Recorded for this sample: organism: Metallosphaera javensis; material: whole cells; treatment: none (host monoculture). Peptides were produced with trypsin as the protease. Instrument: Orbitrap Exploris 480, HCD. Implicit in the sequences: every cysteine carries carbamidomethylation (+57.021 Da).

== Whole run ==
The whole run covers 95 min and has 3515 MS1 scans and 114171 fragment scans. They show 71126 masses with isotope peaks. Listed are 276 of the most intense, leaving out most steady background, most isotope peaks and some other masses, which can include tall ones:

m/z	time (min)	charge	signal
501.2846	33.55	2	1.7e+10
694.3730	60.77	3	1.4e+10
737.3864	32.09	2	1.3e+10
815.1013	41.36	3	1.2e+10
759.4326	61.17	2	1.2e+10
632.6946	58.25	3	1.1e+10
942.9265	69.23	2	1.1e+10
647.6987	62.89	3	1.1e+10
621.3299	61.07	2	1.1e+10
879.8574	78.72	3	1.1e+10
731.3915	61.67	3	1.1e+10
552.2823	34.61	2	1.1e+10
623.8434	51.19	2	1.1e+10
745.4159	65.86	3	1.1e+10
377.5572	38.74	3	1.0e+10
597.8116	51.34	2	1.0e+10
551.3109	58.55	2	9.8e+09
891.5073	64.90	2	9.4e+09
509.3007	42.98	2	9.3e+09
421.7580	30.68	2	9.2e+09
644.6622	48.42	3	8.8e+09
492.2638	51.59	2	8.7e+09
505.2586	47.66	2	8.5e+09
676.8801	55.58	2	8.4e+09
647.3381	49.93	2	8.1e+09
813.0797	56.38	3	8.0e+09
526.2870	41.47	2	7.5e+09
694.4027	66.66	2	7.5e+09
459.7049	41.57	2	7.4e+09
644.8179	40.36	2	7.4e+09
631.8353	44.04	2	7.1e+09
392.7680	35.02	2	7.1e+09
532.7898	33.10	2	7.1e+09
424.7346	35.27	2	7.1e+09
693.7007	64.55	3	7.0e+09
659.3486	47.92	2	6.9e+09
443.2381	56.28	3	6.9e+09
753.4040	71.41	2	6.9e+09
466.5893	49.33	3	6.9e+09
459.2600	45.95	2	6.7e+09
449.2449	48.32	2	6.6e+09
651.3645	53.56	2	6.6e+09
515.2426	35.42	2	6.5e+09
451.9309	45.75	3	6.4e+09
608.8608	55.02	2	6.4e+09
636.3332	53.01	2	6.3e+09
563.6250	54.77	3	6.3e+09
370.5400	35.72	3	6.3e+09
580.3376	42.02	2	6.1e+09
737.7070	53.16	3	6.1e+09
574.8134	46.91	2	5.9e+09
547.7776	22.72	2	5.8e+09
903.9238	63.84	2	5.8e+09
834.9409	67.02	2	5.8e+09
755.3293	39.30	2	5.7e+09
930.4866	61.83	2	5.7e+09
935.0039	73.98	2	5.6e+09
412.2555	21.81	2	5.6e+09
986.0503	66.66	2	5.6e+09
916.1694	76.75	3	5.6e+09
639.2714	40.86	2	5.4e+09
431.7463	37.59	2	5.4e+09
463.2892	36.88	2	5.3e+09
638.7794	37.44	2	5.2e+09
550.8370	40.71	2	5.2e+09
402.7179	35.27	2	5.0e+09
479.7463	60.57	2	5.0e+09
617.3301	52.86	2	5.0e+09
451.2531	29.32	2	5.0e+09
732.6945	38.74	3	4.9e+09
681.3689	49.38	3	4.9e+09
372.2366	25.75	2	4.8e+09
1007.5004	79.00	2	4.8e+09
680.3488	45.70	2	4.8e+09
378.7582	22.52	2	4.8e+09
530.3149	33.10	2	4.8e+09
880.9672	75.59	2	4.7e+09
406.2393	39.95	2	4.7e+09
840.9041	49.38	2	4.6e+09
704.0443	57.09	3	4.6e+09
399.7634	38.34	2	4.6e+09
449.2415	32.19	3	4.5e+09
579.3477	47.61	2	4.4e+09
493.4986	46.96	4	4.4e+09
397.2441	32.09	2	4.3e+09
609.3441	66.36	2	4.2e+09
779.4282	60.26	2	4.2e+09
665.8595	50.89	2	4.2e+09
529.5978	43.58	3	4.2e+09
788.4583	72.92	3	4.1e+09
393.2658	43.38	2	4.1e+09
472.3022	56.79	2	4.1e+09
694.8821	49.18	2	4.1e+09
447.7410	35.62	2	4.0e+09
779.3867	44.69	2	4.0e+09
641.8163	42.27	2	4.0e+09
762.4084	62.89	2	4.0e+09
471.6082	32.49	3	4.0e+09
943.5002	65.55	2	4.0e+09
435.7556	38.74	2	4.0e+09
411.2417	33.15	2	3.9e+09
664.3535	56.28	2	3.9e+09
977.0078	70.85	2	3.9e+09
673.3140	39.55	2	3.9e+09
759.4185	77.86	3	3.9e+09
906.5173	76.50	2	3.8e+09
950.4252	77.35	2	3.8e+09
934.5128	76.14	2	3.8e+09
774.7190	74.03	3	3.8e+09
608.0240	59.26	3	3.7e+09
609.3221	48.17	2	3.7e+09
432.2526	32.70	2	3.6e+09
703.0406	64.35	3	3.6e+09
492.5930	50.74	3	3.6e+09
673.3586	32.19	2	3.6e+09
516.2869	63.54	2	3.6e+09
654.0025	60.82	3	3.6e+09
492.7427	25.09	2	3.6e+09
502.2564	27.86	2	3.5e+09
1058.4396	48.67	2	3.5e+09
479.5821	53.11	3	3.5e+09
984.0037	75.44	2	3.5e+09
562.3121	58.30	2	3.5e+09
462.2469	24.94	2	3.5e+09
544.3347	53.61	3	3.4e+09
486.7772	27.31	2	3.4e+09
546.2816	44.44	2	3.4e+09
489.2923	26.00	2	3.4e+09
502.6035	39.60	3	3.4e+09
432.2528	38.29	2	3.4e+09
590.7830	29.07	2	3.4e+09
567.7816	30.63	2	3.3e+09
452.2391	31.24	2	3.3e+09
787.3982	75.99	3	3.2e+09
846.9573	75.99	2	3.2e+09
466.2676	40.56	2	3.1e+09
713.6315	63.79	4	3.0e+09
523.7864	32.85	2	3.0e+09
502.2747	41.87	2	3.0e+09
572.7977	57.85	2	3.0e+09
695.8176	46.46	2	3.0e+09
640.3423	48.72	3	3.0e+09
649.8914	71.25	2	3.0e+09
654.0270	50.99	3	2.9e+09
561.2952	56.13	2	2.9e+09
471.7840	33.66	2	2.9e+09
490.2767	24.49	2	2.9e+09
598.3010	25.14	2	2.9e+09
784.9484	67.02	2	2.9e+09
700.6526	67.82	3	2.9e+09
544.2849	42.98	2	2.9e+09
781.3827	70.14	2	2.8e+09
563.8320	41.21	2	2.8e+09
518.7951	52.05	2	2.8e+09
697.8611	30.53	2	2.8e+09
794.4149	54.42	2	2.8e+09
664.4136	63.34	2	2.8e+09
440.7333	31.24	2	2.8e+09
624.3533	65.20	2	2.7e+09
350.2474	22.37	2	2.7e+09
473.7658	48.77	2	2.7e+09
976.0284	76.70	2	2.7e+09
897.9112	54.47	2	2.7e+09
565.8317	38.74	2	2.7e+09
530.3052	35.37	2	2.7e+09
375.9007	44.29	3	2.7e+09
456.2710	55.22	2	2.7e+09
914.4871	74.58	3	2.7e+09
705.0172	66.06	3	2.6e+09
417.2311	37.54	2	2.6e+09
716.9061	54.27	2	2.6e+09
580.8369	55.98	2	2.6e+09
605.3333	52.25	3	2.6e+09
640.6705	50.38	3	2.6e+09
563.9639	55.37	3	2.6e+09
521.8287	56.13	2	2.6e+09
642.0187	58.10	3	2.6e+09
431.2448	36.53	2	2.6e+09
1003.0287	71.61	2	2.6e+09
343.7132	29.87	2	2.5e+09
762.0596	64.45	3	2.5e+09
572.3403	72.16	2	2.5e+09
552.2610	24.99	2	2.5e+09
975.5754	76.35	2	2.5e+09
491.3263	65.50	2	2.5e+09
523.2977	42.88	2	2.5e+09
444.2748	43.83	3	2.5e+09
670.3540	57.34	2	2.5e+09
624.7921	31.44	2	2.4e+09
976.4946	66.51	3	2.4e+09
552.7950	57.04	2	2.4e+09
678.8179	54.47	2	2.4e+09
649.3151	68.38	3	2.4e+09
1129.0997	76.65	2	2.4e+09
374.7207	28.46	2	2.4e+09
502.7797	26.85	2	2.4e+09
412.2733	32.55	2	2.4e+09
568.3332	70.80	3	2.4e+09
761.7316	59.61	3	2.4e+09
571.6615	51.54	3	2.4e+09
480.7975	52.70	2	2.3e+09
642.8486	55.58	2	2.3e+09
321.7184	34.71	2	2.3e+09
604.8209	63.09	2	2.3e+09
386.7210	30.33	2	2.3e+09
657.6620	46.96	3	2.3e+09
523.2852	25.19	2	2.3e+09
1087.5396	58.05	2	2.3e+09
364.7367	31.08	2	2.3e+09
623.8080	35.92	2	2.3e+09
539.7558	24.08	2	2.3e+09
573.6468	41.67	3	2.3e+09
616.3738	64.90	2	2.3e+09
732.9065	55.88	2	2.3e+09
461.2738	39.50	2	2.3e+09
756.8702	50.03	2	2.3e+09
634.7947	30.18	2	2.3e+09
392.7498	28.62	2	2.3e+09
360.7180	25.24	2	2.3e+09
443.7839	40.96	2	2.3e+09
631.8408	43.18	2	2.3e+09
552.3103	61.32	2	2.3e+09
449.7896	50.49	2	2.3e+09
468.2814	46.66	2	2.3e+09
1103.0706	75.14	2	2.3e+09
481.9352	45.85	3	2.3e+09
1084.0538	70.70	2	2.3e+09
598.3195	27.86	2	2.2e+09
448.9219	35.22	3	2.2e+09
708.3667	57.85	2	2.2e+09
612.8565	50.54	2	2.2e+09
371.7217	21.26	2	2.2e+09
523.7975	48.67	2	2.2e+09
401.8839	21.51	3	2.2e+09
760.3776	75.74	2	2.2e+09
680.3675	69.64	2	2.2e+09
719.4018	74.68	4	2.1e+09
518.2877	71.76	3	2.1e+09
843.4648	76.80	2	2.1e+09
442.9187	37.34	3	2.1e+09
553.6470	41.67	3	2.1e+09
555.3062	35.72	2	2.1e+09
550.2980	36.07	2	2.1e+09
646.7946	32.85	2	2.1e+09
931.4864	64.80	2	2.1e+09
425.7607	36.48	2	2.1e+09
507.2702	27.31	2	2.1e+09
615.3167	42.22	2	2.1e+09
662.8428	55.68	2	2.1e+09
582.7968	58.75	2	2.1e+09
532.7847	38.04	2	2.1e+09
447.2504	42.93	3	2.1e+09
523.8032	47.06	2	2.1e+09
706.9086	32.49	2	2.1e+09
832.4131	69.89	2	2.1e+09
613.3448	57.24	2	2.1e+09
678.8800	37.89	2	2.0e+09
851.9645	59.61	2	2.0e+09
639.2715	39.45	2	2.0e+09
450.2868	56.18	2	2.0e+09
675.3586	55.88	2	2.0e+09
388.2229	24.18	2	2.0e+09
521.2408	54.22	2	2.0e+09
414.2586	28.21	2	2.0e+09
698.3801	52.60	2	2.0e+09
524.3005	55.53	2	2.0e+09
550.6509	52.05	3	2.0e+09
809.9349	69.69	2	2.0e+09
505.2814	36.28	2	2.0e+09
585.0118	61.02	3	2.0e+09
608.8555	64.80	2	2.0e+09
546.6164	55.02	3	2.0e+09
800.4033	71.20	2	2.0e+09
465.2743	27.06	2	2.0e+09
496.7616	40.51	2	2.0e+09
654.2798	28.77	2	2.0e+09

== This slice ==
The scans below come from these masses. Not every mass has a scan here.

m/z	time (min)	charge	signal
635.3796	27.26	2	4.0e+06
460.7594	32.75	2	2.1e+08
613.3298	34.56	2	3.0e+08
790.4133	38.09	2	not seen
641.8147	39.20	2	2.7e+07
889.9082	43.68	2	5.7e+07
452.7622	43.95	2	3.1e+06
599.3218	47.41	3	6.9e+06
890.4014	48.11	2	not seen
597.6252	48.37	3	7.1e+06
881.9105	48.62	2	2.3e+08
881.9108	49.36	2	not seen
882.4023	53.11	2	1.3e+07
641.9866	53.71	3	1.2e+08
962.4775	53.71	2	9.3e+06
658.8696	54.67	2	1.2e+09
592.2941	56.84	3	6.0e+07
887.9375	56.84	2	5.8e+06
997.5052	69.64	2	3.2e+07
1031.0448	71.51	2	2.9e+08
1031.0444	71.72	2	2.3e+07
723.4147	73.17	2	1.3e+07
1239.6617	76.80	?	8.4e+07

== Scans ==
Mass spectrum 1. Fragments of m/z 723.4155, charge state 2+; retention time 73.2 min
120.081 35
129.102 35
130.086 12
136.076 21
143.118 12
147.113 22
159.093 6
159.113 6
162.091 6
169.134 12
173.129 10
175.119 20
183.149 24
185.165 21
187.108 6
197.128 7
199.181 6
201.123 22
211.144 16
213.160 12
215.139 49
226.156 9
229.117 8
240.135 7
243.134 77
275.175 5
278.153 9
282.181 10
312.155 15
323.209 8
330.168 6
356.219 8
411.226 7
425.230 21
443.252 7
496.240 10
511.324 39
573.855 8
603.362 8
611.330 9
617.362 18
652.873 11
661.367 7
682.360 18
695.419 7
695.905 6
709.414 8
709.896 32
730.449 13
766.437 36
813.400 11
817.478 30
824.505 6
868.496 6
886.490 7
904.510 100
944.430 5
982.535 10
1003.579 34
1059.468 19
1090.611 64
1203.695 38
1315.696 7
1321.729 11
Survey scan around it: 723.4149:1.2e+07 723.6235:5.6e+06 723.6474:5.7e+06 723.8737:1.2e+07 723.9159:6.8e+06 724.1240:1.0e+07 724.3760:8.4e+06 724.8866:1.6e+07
Proposed peptides:
1) LELSVSSLSEIIR | 99%
Fragment annotation: int. SV-CO = 159.113, int. LS-CO = 173.129, y1 = 175.119, int. SV = 187.108, int. LS = 201.123, a2 = 215.139, b2 = 243.134, int. ELS-H2O = 312.155, int. ELS = 330.168, b3 = 356.219, b4 = 443.252, y5 = 617.362, y6 = 730.449, y7 = 817.478, y8 = 904.510, y9 = 1003.579, y10 = 1090.611, y11 = 1203.695

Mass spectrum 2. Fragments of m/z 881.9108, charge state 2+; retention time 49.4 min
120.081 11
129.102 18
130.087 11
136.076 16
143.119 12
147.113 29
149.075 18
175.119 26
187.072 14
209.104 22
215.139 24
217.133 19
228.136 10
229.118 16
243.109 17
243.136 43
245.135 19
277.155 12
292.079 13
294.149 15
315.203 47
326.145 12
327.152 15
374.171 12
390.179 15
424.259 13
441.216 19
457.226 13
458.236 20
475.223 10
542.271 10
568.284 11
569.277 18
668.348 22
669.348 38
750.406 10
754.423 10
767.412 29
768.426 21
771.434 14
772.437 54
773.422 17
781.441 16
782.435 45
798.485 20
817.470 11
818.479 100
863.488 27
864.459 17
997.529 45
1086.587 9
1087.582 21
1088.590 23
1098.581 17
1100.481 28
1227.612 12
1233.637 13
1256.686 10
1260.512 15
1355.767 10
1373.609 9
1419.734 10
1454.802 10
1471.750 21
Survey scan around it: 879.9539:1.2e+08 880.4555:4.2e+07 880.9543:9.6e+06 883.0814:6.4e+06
Proposed peptides:
1) MCPFETPEGPNSGLVK | 90%
Fragment annotation: F immonium = 120.081, y1-H2O = 129.102, y1-NH3 = 130.087, y1 = 147.113, b2 = 292.079, y8-NH3 = 754.423, y8 = 771.434, y10 = 997.529, y11 = 1098.581, y12 = 1227.612, b11 = 1260.512, y14 = 1471.750

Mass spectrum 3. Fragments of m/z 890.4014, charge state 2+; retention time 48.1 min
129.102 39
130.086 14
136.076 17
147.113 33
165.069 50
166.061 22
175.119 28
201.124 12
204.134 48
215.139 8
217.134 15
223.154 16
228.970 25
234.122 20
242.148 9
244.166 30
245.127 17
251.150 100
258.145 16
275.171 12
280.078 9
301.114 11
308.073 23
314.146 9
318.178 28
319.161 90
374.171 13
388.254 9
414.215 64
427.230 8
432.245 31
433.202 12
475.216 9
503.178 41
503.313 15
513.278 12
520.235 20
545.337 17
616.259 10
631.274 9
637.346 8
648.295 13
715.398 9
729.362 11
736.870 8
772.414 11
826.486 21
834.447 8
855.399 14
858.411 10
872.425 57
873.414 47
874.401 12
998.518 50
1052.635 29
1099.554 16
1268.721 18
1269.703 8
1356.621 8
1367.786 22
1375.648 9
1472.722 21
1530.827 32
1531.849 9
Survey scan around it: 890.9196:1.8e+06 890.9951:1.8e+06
Proposed peptides:
1) M[Oxidation]CPFETPEGPN[Deamidated]SGLVK | 98%
Fragment annotation: y1-H2O = 129.102, y1-NH3 = 130.086, y1 = 147.113, a2 = 280.078, b2 = 308.073, y5 = 503.313, y7 = 715.398, y14++ = 736.870, y8 = 772.414, y10 = 998.518, y11 = 1099.554, y13 = 1375.648, y14 = 1472.722

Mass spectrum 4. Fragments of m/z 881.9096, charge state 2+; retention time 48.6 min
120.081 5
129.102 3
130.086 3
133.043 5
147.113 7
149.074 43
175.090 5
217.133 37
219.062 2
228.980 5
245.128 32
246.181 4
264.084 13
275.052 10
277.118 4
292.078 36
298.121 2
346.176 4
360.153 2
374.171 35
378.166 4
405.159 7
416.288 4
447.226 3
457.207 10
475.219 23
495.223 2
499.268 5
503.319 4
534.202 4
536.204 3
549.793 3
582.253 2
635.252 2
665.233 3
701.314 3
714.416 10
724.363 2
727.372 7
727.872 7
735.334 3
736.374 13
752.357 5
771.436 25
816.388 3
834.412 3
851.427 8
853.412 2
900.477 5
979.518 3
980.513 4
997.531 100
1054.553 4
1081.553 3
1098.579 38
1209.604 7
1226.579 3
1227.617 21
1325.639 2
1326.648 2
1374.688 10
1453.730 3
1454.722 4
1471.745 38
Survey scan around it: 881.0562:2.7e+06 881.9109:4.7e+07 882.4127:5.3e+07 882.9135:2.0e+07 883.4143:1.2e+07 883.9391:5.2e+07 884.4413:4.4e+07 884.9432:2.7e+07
The same precursor as scan 2. Recurring here: that scan's b2, y1, y8, y10, y11, y12 and y14.
Proposed peptides:
1) MCPFETPEGPNSGLVK | 99%
Fragment annotation: F immonium = 120.081, y1-H2O = 129.102, y1-NH3 = 130.086, C(cam) immonium = 133.043, y1 = 147.113, int. PF-CO = 217.133, int. PF = 245.128, y2 = 246.181, a2 = 264.084, int. FE = 277.118, b2 = 292.078, int. FET-H2O = 360.153, int. PFE = 374.171, int. FET = 378.166, int. CPF = 405.159, y4 = 416.288, int. PFET = 475.219, int. PEGPN = 495.223, y10++ = 499.268, y5 = 503.319, int. CPFE = 534.202, b4 = 536.204, y11++ = 549.793, int. PEGPNS = 582.253, int. PFETPE = 701.314, y7 = 714.416, y14-H2O++ = 727.372, y14-H2O++ isotope = 727.872, y14++ = 736.374, y8 = 771.436, y15++ = 816.388, y9 = 900.477, y10-H2O = 979.518, y10-NH3 = 980.513, y10 = 997.531, y11-NH3 = 1081.553, y11 = 1098.579, y12-H2O = 1209.604, y12 = 1227.617, y13 = 1374.688, y14-H2O = 1453.730, y14-NH3 = 1454.722, y14 = 1471.745

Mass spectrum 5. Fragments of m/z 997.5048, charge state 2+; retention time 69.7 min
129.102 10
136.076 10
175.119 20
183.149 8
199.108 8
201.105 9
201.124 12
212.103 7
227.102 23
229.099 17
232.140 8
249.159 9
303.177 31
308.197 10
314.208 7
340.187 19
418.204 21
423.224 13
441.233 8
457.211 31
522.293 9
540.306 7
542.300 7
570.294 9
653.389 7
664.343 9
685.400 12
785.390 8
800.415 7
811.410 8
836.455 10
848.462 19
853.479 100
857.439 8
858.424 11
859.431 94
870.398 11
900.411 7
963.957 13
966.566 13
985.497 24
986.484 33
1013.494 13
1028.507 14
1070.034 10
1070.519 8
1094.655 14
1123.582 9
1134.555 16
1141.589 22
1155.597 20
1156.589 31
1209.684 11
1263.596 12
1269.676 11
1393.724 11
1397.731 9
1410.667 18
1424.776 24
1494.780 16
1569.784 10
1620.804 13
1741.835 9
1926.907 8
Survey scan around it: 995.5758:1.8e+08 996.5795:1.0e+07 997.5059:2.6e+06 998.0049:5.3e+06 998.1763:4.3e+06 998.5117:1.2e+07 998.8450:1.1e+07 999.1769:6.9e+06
Proposed peptides:
1) YLPPIFEGNDYPNVISR | 99%
Fragment annotation: Y immonium = 136.076, y1 = 175.119, a2 = 249.159, int. LPP = 308.197, y6 = 685.400, y7 = 848.462, y15++ = 859.431, y10 = 1134.555, y11 = 1263.596, y12 = 1410.667, y14 = 1620.804

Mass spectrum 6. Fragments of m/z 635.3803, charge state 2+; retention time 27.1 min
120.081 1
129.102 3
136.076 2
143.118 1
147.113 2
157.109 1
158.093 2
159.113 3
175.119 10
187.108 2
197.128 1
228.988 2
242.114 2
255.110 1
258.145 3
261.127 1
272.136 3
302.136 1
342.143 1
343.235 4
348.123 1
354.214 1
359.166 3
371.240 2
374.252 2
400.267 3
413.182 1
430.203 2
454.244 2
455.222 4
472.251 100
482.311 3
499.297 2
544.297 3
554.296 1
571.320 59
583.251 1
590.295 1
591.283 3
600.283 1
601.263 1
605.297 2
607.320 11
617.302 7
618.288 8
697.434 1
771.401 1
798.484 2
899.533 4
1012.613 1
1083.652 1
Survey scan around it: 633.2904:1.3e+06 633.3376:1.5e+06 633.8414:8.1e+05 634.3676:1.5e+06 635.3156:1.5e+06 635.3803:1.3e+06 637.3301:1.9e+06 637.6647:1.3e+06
Proposed peptides:
1) SVALTTSKPPLR | 90%
Fragment annotation: y1-H2O = 157.109, y1-NH3 = 158.093, a2 = 159.113, y1 = 175.119, b2 = 187.108, b3 = 258.145, y4 = 482.311, y6 = 697.434, y7 = 798.484, y8 = 899.533, y9 = 1012.613, y10 = 1083.652

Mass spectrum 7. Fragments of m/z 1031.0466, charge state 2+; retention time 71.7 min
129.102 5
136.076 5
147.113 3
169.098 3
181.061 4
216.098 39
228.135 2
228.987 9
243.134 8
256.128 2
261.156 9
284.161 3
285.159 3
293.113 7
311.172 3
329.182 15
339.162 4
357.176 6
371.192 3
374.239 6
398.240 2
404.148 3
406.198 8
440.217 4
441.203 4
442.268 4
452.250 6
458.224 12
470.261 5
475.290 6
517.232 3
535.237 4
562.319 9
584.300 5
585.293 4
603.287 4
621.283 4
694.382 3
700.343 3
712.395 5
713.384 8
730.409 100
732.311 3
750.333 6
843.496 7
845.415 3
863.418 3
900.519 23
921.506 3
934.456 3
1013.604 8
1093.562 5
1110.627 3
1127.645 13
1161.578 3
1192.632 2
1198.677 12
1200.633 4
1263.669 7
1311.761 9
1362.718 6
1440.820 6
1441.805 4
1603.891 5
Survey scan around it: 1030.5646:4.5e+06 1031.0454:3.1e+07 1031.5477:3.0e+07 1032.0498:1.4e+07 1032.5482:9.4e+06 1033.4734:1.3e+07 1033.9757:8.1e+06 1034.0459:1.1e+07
Proposed peptides:
1) SQLEYELANLGIPASTLNK | 99%
Fragment annotation: y1-H2O = 129.102, Y immonium = 136.076, y1 = 147.113, int. PA = 169.098, b2 = 216.098, int. NL = 228.135, int. LE = 243.134, int. PAS = 256.128, y2 = 261.156, int. NLG = 285.159, int. EY = 293.113, b3-H2O = 311.172, b3 = 329.182, int. PAST = 357.176, int. QLE = 371.192, y3 = 374.239, int. NLGI = 398.240, int. LEY = 406.198, b4-H2O = 440.217, b4-NH3 = 441.203, b4 = 458.224, int. PASTL = 470.261, y4 = 475.290, int. LEYE = 535.237, y5 = 562.319, b5-H2O = 603.287, b5 = 621.283, y7-H2O = 712.395, y7-NH3 = 713.384, y7 = 730.409, b6-H2O = 732.311, b6 = 750.333, y8 = 843.496, b7-H2O = 845.415, b7 = 863.418, y9 = 900.519, b8 = 934.456, y10 = 1013.604, y11-NH3 = 1110.627, y11 = 1127.645, b10 = 1161.578, y12 = 1198.677, y13 = 1311.761, y14 = 1440.820, y15 = 1603.891

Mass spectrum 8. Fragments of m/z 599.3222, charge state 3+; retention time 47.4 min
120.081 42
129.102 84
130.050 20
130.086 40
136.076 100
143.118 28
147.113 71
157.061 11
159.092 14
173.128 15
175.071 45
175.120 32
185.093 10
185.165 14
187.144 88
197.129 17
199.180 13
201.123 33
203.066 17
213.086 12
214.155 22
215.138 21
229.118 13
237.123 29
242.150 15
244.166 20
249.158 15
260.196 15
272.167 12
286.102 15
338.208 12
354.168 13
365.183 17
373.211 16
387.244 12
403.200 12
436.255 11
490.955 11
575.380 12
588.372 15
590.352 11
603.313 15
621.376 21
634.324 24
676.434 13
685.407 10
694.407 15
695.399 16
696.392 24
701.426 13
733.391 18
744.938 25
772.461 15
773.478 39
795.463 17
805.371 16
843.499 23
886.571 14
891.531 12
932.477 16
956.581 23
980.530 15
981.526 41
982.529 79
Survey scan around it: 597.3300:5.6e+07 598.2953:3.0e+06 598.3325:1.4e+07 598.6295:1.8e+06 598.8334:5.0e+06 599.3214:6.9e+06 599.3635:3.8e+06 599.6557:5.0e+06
Proposed peptides: no reliable match

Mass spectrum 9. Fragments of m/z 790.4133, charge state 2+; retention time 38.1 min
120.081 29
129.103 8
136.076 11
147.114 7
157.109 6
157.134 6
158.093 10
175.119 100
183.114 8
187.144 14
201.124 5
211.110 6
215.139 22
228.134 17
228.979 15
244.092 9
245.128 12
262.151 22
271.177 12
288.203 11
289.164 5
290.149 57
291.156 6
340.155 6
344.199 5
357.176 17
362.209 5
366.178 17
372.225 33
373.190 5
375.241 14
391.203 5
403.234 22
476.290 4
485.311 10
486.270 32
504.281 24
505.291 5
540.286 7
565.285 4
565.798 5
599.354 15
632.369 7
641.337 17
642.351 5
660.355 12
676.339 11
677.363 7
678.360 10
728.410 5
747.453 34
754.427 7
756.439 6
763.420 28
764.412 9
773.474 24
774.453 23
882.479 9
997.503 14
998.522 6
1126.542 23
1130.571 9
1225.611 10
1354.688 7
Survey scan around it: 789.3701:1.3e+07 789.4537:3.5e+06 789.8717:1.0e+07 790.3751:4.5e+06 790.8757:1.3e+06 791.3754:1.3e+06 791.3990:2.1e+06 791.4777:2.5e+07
Proposed peptides: no confident match
Some peaks fit a peptide that may have been co-isolated: LNEVEDQITHIDR [z=2] - y1 = 175.119, b2 = 228.134, b3 = 357.176, y4 = 540.286, y5 = 641.337, y7 = 882.479, y8 = 997.503, y9 = 1126.542, y10 = 1225.611

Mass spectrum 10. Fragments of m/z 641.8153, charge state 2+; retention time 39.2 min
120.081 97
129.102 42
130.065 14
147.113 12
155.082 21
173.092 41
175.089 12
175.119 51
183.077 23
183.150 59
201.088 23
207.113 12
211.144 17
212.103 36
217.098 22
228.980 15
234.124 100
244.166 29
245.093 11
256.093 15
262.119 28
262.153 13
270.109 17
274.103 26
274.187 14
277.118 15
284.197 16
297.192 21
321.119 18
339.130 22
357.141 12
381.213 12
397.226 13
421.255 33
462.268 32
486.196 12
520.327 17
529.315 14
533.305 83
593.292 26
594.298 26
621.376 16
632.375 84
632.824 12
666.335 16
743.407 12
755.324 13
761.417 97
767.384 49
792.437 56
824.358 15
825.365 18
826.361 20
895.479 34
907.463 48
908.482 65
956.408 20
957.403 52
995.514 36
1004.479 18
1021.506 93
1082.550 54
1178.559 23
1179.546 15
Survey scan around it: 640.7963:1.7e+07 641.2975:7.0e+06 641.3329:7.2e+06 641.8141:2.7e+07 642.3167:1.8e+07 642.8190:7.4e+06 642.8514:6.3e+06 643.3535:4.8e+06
Proposed peptides:
1) EASSFEVASISR | 99%
Fragment annotation: F immonium = 120.081, a2 = 173.092, y1 = 175.119, b2-H2O = 183.077, b2 = 201.088, y2 = 262.153, b3-H2O = 270.109, b4-H2O = 357.141, y7++ = 381.213, y4 = 462.268, y5 = 533.305, y6 = 632.375, y7-H2O = 743.407, y7 = 761.417, y8 = 908.482, y9 = 995.514, y10 = 1082.550

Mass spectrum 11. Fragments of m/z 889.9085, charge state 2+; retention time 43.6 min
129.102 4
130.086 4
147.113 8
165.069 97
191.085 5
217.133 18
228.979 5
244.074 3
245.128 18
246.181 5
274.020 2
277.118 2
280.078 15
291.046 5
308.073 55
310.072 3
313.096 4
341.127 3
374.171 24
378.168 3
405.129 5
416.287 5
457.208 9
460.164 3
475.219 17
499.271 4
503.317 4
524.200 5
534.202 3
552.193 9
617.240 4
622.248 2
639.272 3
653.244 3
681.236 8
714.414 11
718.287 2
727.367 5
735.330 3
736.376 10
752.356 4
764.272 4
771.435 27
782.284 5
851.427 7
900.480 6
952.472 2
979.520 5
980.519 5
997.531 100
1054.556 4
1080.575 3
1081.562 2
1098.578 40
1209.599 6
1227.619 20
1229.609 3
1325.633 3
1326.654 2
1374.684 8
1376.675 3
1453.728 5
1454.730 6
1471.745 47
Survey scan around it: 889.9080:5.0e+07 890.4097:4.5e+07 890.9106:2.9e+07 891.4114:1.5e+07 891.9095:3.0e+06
Against scan 3, this peptide measures about 0.99 Da lighter. Shared peaks include that scan's b2, y1 and y5. Shifted by that mass: scan 3's y7 to 714.414, y8 to 771.435, y10 to 997.531, y11 to 1098.578, y13 to 1374.684.
Proposed peptides:
1) M[Oxidation]CPFETPEGPNSGLVK | 99%
Fragment annotation: y1-H2O = 129.102, y1-NH3 = 130.086, y1 = 147.113, int. PF-CO = 217.133, b2-CH4SO = 244.074, int. PF = 245.128, y2 = 246.181, int. FE = 277.118, a2 = 280.078, b2 = 308.073, b3-CH4SO = 341.127, int. PFE = 374.171, int. FET = 378.168, b3 = 405.129, y4 = 416.287, int. PFET = 475.219, y10++ = 499.271, y5 = 503.317, a4 = 524.200, int. CPFE = 534.202, b4 = 552.193, b5-CH4SO = 617.240, a5 = 653.244, b5 = 681.236, y7 = 714.414, b6-CH4SO = 718.287, y14-H2O++ = 727.367, y14++ = 736.376, b6-H2O = 764.272, y8 = 771.435, b6 = 782.284, y9 = 900.480, y10-H2O = 979.520, y10-H2O isotope = 980.519, y10 = 997.531, y11-H2O = 1080.575, y11 = 1098.578, y12-H2O = 1209.599, y12 = 1227.619, y13 = 1374.684, y14-H2O = 1453.728, y14-H2O isotope = 1454.730, y14 = 1471.745

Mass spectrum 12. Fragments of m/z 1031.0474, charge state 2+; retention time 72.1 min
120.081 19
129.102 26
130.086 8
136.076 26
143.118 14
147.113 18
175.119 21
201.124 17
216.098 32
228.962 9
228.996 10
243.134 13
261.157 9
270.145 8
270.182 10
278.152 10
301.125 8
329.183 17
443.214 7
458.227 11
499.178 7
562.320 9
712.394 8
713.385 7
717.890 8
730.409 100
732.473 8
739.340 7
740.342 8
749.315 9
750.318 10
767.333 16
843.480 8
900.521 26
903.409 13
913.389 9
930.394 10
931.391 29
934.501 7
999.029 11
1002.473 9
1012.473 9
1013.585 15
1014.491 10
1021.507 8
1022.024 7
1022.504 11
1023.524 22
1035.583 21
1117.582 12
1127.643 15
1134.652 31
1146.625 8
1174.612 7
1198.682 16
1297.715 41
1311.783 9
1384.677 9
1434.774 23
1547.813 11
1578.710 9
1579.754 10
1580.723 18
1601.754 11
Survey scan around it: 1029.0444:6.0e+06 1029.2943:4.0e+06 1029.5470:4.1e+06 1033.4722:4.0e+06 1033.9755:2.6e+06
Same precursor as scan 7 and at about the same time. Recurring here: scan 7's y1, y2, y5, y7, y9, y11, y12 and y13.
Proposed peptides:
1) SQLEYELANLGIPASTLNK | 99%
Fragment annotation: y1-H2O = 129.102, y1-NH3 = 130.086, Y immonium = 136.076, y1 = 147.113, b2 = 216.098, y2 = 261.157, b3 = 329.183, b4 = 458.227, y5 = 562.320, y7-H2O = 712.394, y7-NH3 = 713.385, y7 = 730.409, y9 = 900.521, y11 = 1127.643, y12 = 1198.682, y13 = 1311.783

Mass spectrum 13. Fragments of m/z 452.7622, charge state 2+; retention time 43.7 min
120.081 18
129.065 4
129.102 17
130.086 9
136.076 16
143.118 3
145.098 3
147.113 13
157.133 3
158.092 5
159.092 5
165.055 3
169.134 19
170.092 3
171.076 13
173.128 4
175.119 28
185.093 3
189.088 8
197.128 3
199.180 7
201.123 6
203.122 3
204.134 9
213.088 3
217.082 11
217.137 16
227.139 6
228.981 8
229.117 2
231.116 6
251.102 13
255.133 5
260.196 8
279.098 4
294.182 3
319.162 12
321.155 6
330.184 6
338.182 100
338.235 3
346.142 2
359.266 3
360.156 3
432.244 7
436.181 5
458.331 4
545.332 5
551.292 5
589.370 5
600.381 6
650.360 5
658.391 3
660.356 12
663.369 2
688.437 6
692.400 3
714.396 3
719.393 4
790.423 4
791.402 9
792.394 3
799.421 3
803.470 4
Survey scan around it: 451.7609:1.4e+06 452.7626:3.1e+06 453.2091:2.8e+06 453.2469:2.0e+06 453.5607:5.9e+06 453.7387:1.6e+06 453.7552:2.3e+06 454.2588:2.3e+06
Proposed peptides:
1) TDVMVVLK | 90%
Fragment annotation: y1-H2O = 129.102, y1-NH3 = 130.086, y1 = 147.113, a2 = 189.088, b2 = 217.082, y2 = 260.196, y3 = 359.266, y4 = 458.331, y5 = 589.370, y6 = 688.437, y7 = 803.470

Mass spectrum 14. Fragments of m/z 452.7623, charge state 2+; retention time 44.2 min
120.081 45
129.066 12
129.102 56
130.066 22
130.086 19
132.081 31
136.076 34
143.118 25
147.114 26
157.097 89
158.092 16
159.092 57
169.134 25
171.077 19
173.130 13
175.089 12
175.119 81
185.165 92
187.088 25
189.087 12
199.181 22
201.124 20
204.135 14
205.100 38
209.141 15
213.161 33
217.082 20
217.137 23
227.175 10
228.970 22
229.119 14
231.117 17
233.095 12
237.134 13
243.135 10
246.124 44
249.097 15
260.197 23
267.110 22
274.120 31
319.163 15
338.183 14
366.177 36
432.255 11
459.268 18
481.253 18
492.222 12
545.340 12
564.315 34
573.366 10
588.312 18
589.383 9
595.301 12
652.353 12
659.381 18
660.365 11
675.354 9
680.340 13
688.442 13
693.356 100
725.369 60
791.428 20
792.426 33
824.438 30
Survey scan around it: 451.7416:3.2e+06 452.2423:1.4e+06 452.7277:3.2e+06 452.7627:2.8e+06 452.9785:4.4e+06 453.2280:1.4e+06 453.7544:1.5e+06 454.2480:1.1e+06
The same precursor as scan 13 and at about the same time. Recurring here: scan 13's b2, y1, y2, y5 and y6.
Proposed peptides:
1) TDVMVVLK | 90%
Fragment annotation: y1-H2O = 129.102, y1-NH3 = 130.086, y1 = 147.114, a2 = 189.087, b2 = 217.082, y2 = 260.197, y5 = 589.383, y6 = 688.442

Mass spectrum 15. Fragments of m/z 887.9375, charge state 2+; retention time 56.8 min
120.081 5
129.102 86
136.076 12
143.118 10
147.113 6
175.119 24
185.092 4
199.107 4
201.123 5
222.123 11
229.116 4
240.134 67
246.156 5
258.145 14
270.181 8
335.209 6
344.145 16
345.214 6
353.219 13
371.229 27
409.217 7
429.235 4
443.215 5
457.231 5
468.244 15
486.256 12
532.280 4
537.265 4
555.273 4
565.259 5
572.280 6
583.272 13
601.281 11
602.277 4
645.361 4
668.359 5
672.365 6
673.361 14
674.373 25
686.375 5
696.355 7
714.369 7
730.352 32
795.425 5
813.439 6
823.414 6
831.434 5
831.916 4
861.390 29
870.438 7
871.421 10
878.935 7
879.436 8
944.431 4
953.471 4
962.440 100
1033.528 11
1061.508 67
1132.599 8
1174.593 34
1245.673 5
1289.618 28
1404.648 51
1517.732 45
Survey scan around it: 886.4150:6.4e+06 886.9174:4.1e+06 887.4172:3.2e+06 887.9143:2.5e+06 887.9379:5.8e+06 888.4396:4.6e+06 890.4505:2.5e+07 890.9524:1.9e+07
Proposed peptides:
1) EKLDDLVTMGTYYAR | 99%
Fragment annotation: Y immonium = 136.076, y1 = 175.119, int. VT = 201.123, int. LD = 229.116, b2-H2O = 240.134, y2 = 246.156, b2 = 258.145, int. LDD = 344.145, b3-H2O = 353.219, b3 = 371.229, y3 = 409.217, int. DLVT = 429.235, int. DDLV = 443.215, int. LDDL = 457.231, b4-H2O = 468.244, b4 = 486.256, y4 = 572.280, b5-H2O = 583.272, b5 = 601.281, a6 = 686.375, b6-H2O = 696.355, b6 = 714.369, y6 = 730.352, b7-H2O = 795.425, b7 = 813.439, y14++ = 823.414, y7 = 861.390, precursor-H2O++ = 878.935, precursor-H2O++ isotope = 879.436, y8-H2O = 944.431, y8 = 962.440, y9 = 1061.508, y10 = 1174.593, y11 = 1289.618, y12 = 1404.648, y13 = 1517.732

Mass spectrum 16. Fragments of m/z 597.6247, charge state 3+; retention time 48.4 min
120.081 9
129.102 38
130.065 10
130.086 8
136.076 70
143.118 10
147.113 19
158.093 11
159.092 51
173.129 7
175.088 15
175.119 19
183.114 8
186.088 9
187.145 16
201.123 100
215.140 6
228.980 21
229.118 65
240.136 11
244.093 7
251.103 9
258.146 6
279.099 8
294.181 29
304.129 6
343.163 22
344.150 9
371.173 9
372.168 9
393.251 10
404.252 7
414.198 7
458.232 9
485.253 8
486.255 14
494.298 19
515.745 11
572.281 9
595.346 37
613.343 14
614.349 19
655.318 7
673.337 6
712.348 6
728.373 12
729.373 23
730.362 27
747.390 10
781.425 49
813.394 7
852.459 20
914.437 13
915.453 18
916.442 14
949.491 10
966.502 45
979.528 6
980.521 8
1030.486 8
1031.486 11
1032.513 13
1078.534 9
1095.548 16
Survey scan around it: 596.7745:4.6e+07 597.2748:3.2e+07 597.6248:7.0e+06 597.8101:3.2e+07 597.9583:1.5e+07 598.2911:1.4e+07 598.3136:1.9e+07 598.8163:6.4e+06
Compared with scan 15, the neutral mass is about 15.99 Da heavier. Shared peaks include that scan's b2, b4, y1, y4 and y6.
Proposed peptides:
1) EKLDDLVTM[Oxidation]GTYYAR | 90%
Fragment annotation: Y immonium = 136.076, y1-NH3 = 158.093, y1 = 175.119, b2-H2O = 240.136, b2 = 258.146, b4 = 486.255, y4 = 572.281, y5-H2O = 655.318, y5 = 673.337, y6-H2O = 712.348, y6 = 730.362, y7-CH4SO = 813.394, y8-CH4SO = 914.437
Probably co-isolated: VENAWTTVFK [z=2] - y1 = 147.113, b2 = 229.118, y2 = 294.181, b3 = 343.163, y3 = 393.251, b4 = 414.198, y4 = 494.298, y5 = 595.346, y6 = 781.425, y7 = 852.459, y8 = 966.502, y9 = 1095.548

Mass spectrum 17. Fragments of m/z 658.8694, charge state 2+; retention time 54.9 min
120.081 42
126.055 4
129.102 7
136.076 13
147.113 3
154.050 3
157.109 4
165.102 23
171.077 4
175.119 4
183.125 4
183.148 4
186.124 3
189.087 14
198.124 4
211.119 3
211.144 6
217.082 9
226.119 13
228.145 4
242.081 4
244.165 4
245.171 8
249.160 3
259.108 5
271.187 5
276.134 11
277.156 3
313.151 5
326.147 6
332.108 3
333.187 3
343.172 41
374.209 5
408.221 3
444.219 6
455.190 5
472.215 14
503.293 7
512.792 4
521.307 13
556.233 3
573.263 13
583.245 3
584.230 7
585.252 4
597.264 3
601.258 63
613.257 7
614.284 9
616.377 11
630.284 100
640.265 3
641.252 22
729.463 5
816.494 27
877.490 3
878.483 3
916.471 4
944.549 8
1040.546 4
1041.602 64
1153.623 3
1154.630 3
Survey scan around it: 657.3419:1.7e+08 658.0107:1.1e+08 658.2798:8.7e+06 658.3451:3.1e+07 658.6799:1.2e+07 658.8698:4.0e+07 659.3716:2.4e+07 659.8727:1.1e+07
Proposed peptides:
1) FQPQSILAVASR | 99%
Fragment annotation: F immonium = 120.081, y1-H2O = 157.109, y1 = 175.119, b2-NH3 = 259.108, b2 = 276.134, int. PQS = 313.151, y3 = 333.187, y5 = 503.293, y10-NH3++ = 512.792, y10++ = 521.307, y6 = 616.377, y7 = 729.463, y8 = 816.494, y9 = 944.549, y10 = 1041.602

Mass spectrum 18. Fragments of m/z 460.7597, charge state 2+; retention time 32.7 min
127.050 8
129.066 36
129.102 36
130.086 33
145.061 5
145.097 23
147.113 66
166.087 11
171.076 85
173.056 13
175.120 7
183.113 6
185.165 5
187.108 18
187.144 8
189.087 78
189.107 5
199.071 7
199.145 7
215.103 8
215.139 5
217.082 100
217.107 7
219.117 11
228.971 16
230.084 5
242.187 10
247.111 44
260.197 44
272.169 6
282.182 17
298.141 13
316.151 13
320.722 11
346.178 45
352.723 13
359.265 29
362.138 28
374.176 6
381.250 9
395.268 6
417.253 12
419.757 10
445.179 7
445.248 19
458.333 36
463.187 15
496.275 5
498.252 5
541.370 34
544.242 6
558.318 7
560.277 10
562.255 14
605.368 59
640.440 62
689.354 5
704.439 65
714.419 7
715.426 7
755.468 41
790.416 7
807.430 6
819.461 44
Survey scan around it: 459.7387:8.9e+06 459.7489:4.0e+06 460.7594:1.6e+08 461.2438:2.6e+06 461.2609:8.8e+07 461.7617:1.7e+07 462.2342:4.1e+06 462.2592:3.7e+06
Compared with scan 14, this peptide measures about 15.99 Da heavier. The peaks in common include that scan's b2, y1 and y2. Moved by the same mass: that scan's y5 to 605.368, y6 to 704.439.
Proposed peptides:
1) TDVM[Oxidation]VVLK | 99%
Fragment annotation: y1-H2O = 129.102, y1-NH3 = 130.086, y1 = 147.113, int. DV-CO = 187.108, a2 = 189.087, b2-H2O = 199.071, int. VV = 199.145, int. DV = 215.103, b2 = 217.082, int. VM[Oxidation]-CO = 219.117, y2-H2O = 242.187, int. VM[Oxidation] = 247.111, y2 = 260.197, b3-H2O = 298.141, b3 = 316.151, y6-CH4SO++ = 320.722, int. VM[Oxidation]V = 346.178, y6++ = 352.723, y3 = 359.265, int. DVM[Oxidation] = 362.138, b4-H2O = 445.179, int. VM[Oxidation]VV = 445.248, y4 = 458.333, b4 = 463.187, b5-CH4SO = 498.252, y5-CH4SO = 541.370, b5-H2O = 544.242, b5 = 562.255, y5 = 605.368, y6-CH4SO = 640.440, y6 = 704.439, y7-CH4SO = 755.468, y7 = 819.461

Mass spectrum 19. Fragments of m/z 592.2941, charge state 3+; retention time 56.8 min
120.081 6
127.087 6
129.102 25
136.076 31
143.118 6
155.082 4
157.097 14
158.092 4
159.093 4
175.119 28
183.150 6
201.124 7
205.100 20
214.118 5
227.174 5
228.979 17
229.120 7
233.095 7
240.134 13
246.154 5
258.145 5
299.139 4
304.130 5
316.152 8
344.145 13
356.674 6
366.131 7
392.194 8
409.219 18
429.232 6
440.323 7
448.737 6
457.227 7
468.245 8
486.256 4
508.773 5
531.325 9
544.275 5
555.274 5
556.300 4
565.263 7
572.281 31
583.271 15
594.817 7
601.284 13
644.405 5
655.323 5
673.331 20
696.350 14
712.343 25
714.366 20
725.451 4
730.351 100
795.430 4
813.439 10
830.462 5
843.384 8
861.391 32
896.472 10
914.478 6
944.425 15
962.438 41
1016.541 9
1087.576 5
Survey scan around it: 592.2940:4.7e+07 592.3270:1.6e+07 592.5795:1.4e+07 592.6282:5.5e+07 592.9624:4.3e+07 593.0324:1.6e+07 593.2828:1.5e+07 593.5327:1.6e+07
The same neutral mass as scan 15, at another charge and at about the same time. Recurring here: scan 15's b7, y1, y2, y3, y4, y6, y7 and y8.
Proposed peptides:
1) EKLDDLVTMGTYYAR | 99%
Fragment annotation: Y immonium = 136.076, y1-NH3 = 158.092, y1 = 175.119, int. VT = 201.124, int. TM-CO = 205.100, int. LD = 229.120, int. TM = 233.095, b2-H2O = 240.134, y2 = 246.154, b2 = 258.145, int. LDD = 344.145, y6-H2O++ = 356.674, y3-NH3 = 392.194, y3 = 409.219, int. DLVT = 429.232, b8-H2O++ = 448.737, int. LDDL = 457.227, b4-H2O = 468.245, b4 = 486.256, y4 = 572.281, b5-H2O = 583.271, b5 = 601.284, y5-H2O = 655.323, y5 = 673.331, b6-H2O = 696.350, y6-H2O = 712.343, b6 = 714.366, y6 = 730.351, b7-H2O = 795.430, b7 = 813.439, y7-H2O = 843.384, y7 = 861.391, b8-H2O = 896.472, b8 = 914.478, y8-H2O = 944.425, y8 = 962.438

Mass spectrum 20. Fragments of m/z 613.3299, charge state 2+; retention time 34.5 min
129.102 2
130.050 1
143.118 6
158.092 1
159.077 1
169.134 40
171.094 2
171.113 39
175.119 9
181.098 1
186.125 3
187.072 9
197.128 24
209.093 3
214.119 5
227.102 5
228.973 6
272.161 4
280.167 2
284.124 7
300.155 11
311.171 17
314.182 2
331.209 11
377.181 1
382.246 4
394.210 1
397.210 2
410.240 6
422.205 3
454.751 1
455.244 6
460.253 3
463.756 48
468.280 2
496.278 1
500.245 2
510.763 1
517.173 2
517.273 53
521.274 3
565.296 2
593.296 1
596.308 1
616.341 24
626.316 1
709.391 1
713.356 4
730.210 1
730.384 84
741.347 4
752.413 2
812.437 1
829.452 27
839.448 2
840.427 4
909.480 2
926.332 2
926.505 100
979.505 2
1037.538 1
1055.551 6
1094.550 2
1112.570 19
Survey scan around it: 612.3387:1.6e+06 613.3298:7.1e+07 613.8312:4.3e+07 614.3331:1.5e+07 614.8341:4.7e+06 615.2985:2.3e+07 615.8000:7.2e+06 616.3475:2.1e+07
Proposed peptides:
1) LGEPVNVGEGVR | 99%
Fragment annotation: a2 = 143.118, y1-NH3 = 158.092, int. GE-CO = 159.077, int. PV-CO = 169.134, b2 = 171.113, y1 = 175.119, int. VN-CO = 186.125, int. GE = 187.072, int. PV = 197.128, int. EP-H2O = 209.093, int. VN = 214.119, int. EP = 227.102, a3 = 272.161, int. GEP = 284.124, b3 = 300.155, int. PVN = 311.171, y3-NH3 = 314.182, y3 = 331.209, b4 = 397.210, int. PVNV = 410.240, y9-H2O++ = 454.751, y9-NH3++ = 455.244, y4 = 460.253, y9++ = 463.756, a5 = 468.280, b5 = 496.278, y5-NH3 = 500.245, y5 = 517.273, b6-NH3 = 593.296, int. PVNVGE = 596.308, y6 = 616.341, b7 = 709.391, y7-NH3 = 713.356, y7 = 730.384, y8 = 829.452, y9-NH3 = 909.480, y9 = 926.505, y10-H2O = 1037.538, y10 = 1055.551, y11-H2O = 1094.550, y11 = 1112.570

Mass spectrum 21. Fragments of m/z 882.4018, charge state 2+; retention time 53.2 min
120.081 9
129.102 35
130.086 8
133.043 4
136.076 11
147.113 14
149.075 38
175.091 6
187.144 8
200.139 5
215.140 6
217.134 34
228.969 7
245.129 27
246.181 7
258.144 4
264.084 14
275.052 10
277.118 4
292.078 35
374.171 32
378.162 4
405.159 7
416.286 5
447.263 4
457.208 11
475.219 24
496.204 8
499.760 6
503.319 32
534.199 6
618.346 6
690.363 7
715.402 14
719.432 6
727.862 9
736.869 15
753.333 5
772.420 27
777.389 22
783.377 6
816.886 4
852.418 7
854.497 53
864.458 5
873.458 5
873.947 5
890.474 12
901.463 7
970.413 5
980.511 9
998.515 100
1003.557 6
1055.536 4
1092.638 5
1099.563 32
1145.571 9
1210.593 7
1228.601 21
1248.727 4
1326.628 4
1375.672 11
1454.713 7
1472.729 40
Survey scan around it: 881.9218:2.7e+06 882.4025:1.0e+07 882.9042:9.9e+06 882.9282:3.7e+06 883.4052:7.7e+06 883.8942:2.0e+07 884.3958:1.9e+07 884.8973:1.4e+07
Against scan 2, this peptide measures about 0.98 Da heavier. Recurring here: scan 2's b2 and y1. Shifted by that mass: that scan's y8 to 772.420, y10 to 998.515, y11 to 1099.563, y12 to 1228.601, y14 to 1472.729.
Proposed peptides:
1) MCPFETPEGPN[Deamidated]SGLVK | 99%
Fragment annotation: F immonium = 120.081, y1-H2O = 129.102, y1-NH3 = 130.086, C(cam) immonium = 133.043, y1 = 147.113, int. PF-CO = 217.134, int. PF = 245.129, y2 = 246.181, int. SGL = 258.144, a2 = 264.084, int. FE = 277.118, b2 = 292.078, int. PFE = 374.171, int. CPF = 405.159, y4 = 416.286, int. PFET = 475.219, int. PEGPN[Deamidated] = 496.204, y10++ = 499.760, y5 = 503.319, int. CPFE = 534.199, y6 = 618.346, y7 = 715.402, y14-H2O++ = 727.862, y14++ = 736.869, y8 = 772.420, y15++ = 816.886, y9 = 901.463, y10-H2O = 980.511, y10 = 998.515, y11 = 1099.563, y12-H2O = 1210.593, y12 = 1228.601, y13 = 1375.672, y14-H2O = 1454.713, y14 = 1472.729

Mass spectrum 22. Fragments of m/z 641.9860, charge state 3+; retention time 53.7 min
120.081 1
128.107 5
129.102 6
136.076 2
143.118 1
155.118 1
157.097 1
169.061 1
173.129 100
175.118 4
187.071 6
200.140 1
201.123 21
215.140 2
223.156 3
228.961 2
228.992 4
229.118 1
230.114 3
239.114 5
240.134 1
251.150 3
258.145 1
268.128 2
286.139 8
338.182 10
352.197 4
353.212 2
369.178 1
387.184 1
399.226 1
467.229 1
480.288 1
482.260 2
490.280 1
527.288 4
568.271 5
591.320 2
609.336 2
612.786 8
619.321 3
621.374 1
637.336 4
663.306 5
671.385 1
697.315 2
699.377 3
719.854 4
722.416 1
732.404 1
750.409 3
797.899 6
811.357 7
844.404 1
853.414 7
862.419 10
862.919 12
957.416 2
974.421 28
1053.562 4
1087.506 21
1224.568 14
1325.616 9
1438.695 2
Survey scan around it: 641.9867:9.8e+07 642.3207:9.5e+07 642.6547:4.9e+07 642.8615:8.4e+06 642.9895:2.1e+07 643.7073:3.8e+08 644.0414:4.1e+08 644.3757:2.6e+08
Proposed peptides:
1) TVEGVLTHIYNETEYR | 99%
Fragment annotation: int. GV-CO = 129.102, Y immonium = 136.076, int. GV = 157.097, int. EG-H2O = 169.061, a2 = 173.129, y1 = 175.118, int. EG = 187.071, b2 = 201.123, int. LT = 215.140, int. HI-CO = 223.156, int. VE = 229.118, int. TH = 239.114, int. HI = 251.150, int. VEG-H2O = 268.128, int. VEG = 286.139, y2 = 338.182, int. LTH = 352.197, b4-H2O = 369.178, b4 = 387.184, int. EGVL = 399.226, y3 = 467.229, y4 = 568.271, y9++ = 612.786, y10++ = 663.306, y5 = 697.315, y11++ = 719.854, y13++ = 797.899, y6 = 811.357, y14-H2O++ = 853.414, y14++ = 862.419, y14++ isotope = 862.919, y7 = 974.421, y8 = 1087.506, y9 = 1224.568, y10 = 1325.616, y11 = 1438.695

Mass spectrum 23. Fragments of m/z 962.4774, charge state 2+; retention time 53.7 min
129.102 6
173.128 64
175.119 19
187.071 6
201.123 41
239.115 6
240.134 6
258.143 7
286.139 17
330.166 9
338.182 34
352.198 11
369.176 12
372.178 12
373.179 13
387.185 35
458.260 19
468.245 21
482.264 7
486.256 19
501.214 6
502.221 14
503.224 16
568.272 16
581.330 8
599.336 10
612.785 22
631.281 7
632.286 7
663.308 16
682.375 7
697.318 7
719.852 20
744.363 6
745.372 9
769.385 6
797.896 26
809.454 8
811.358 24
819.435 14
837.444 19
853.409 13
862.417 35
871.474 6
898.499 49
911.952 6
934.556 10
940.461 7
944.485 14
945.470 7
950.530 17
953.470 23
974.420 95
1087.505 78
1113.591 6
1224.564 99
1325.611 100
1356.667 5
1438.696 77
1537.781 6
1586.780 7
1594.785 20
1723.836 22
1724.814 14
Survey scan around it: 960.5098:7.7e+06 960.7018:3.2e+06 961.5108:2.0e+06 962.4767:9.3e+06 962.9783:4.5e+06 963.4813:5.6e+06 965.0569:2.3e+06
The same neutral mass as scan 22, in a different charge state and at about the same time. Recurring here: that scan's y9, y9++, y10, y10++, y11, y11++, y13++ and y14++.
Proposed peptides:
1) TVEGVLTHIYNETEYR | 99%
Fragment annotation: a2 = 173.128, y1 = 175.119, int. EG = 187.071, b2 = 201.123, int. TH = 239.115, int. VEG = 286.139, b3 = 330.166, y2 = 338.182, int. LTH = 352.198, b4-H2O = 369.176, b4 = 387.185, a5 = 458.260, b5-H2O = 468.245, b5 = 486.256, y4 = 568.272, b6-H2O = 581.330, b6 = 599.336, y9++ = 612.785, y10++ = 663.308, b7-H2O = 682.375, y5 = 697.318, y11++ = 719.852, y12++ = 769.385, y13++ = 797.896, a8 = 809.454, y6 = 811.358, b8-H2O = 819.435, b8 = 837.444, y14-H2O++ = 853.409, y14++ = 862.417, y15++ = 911.952, b9 = 950.530, precursor-H2O++ = 953.470, y7 = 974.420, y8 = 1087.505, b10 = 1113.591, y9 = 1224.564, y10 = 1325.611, b12 = 1356.667, y11 = 1438.696, b14 = 1586.780, y13 = 1594.785, y14 = 1723.836

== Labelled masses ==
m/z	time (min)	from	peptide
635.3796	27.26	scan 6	SVALTTSKPPLR
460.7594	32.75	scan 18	TDVM[Oxidation]VVLK
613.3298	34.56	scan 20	LGEPVNVGEGVR
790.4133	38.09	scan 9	no label
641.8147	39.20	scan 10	EASSFEVASISR
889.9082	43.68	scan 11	M[Oxidation]CPFETPEGPNSGLVK
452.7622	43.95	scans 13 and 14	TDVMVVLK
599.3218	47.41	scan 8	no label
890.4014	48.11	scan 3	M[Oxidation]CPFETPEGPN[Deamidated]SGLVK
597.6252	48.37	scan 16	EKLDDLVTM[Oxidation]GTYYAR
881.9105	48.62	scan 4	MCPFETPEGPNSGLVK
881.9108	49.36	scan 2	MCPFETPEGPNSGLVK
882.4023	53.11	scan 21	MCPFETPEGPN[Deamidated]SGLVK
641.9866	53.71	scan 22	TVEGVLTHIYNETEYR
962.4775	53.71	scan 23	TVEGVLTHIYNETEYR
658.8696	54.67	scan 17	FQPQSILAVASR
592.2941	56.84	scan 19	EKLDDLVTMGTYYAR
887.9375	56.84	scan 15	EKLDDLVTMGTYYAR
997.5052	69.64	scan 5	YLPPIFEGNDYPNVISR
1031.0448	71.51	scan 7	SQLEYELANLGIPASTLNK
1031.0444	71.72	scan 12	SQLEYELANLGIPASTLNK
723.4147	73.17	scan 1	LELSVSSLSEIIR
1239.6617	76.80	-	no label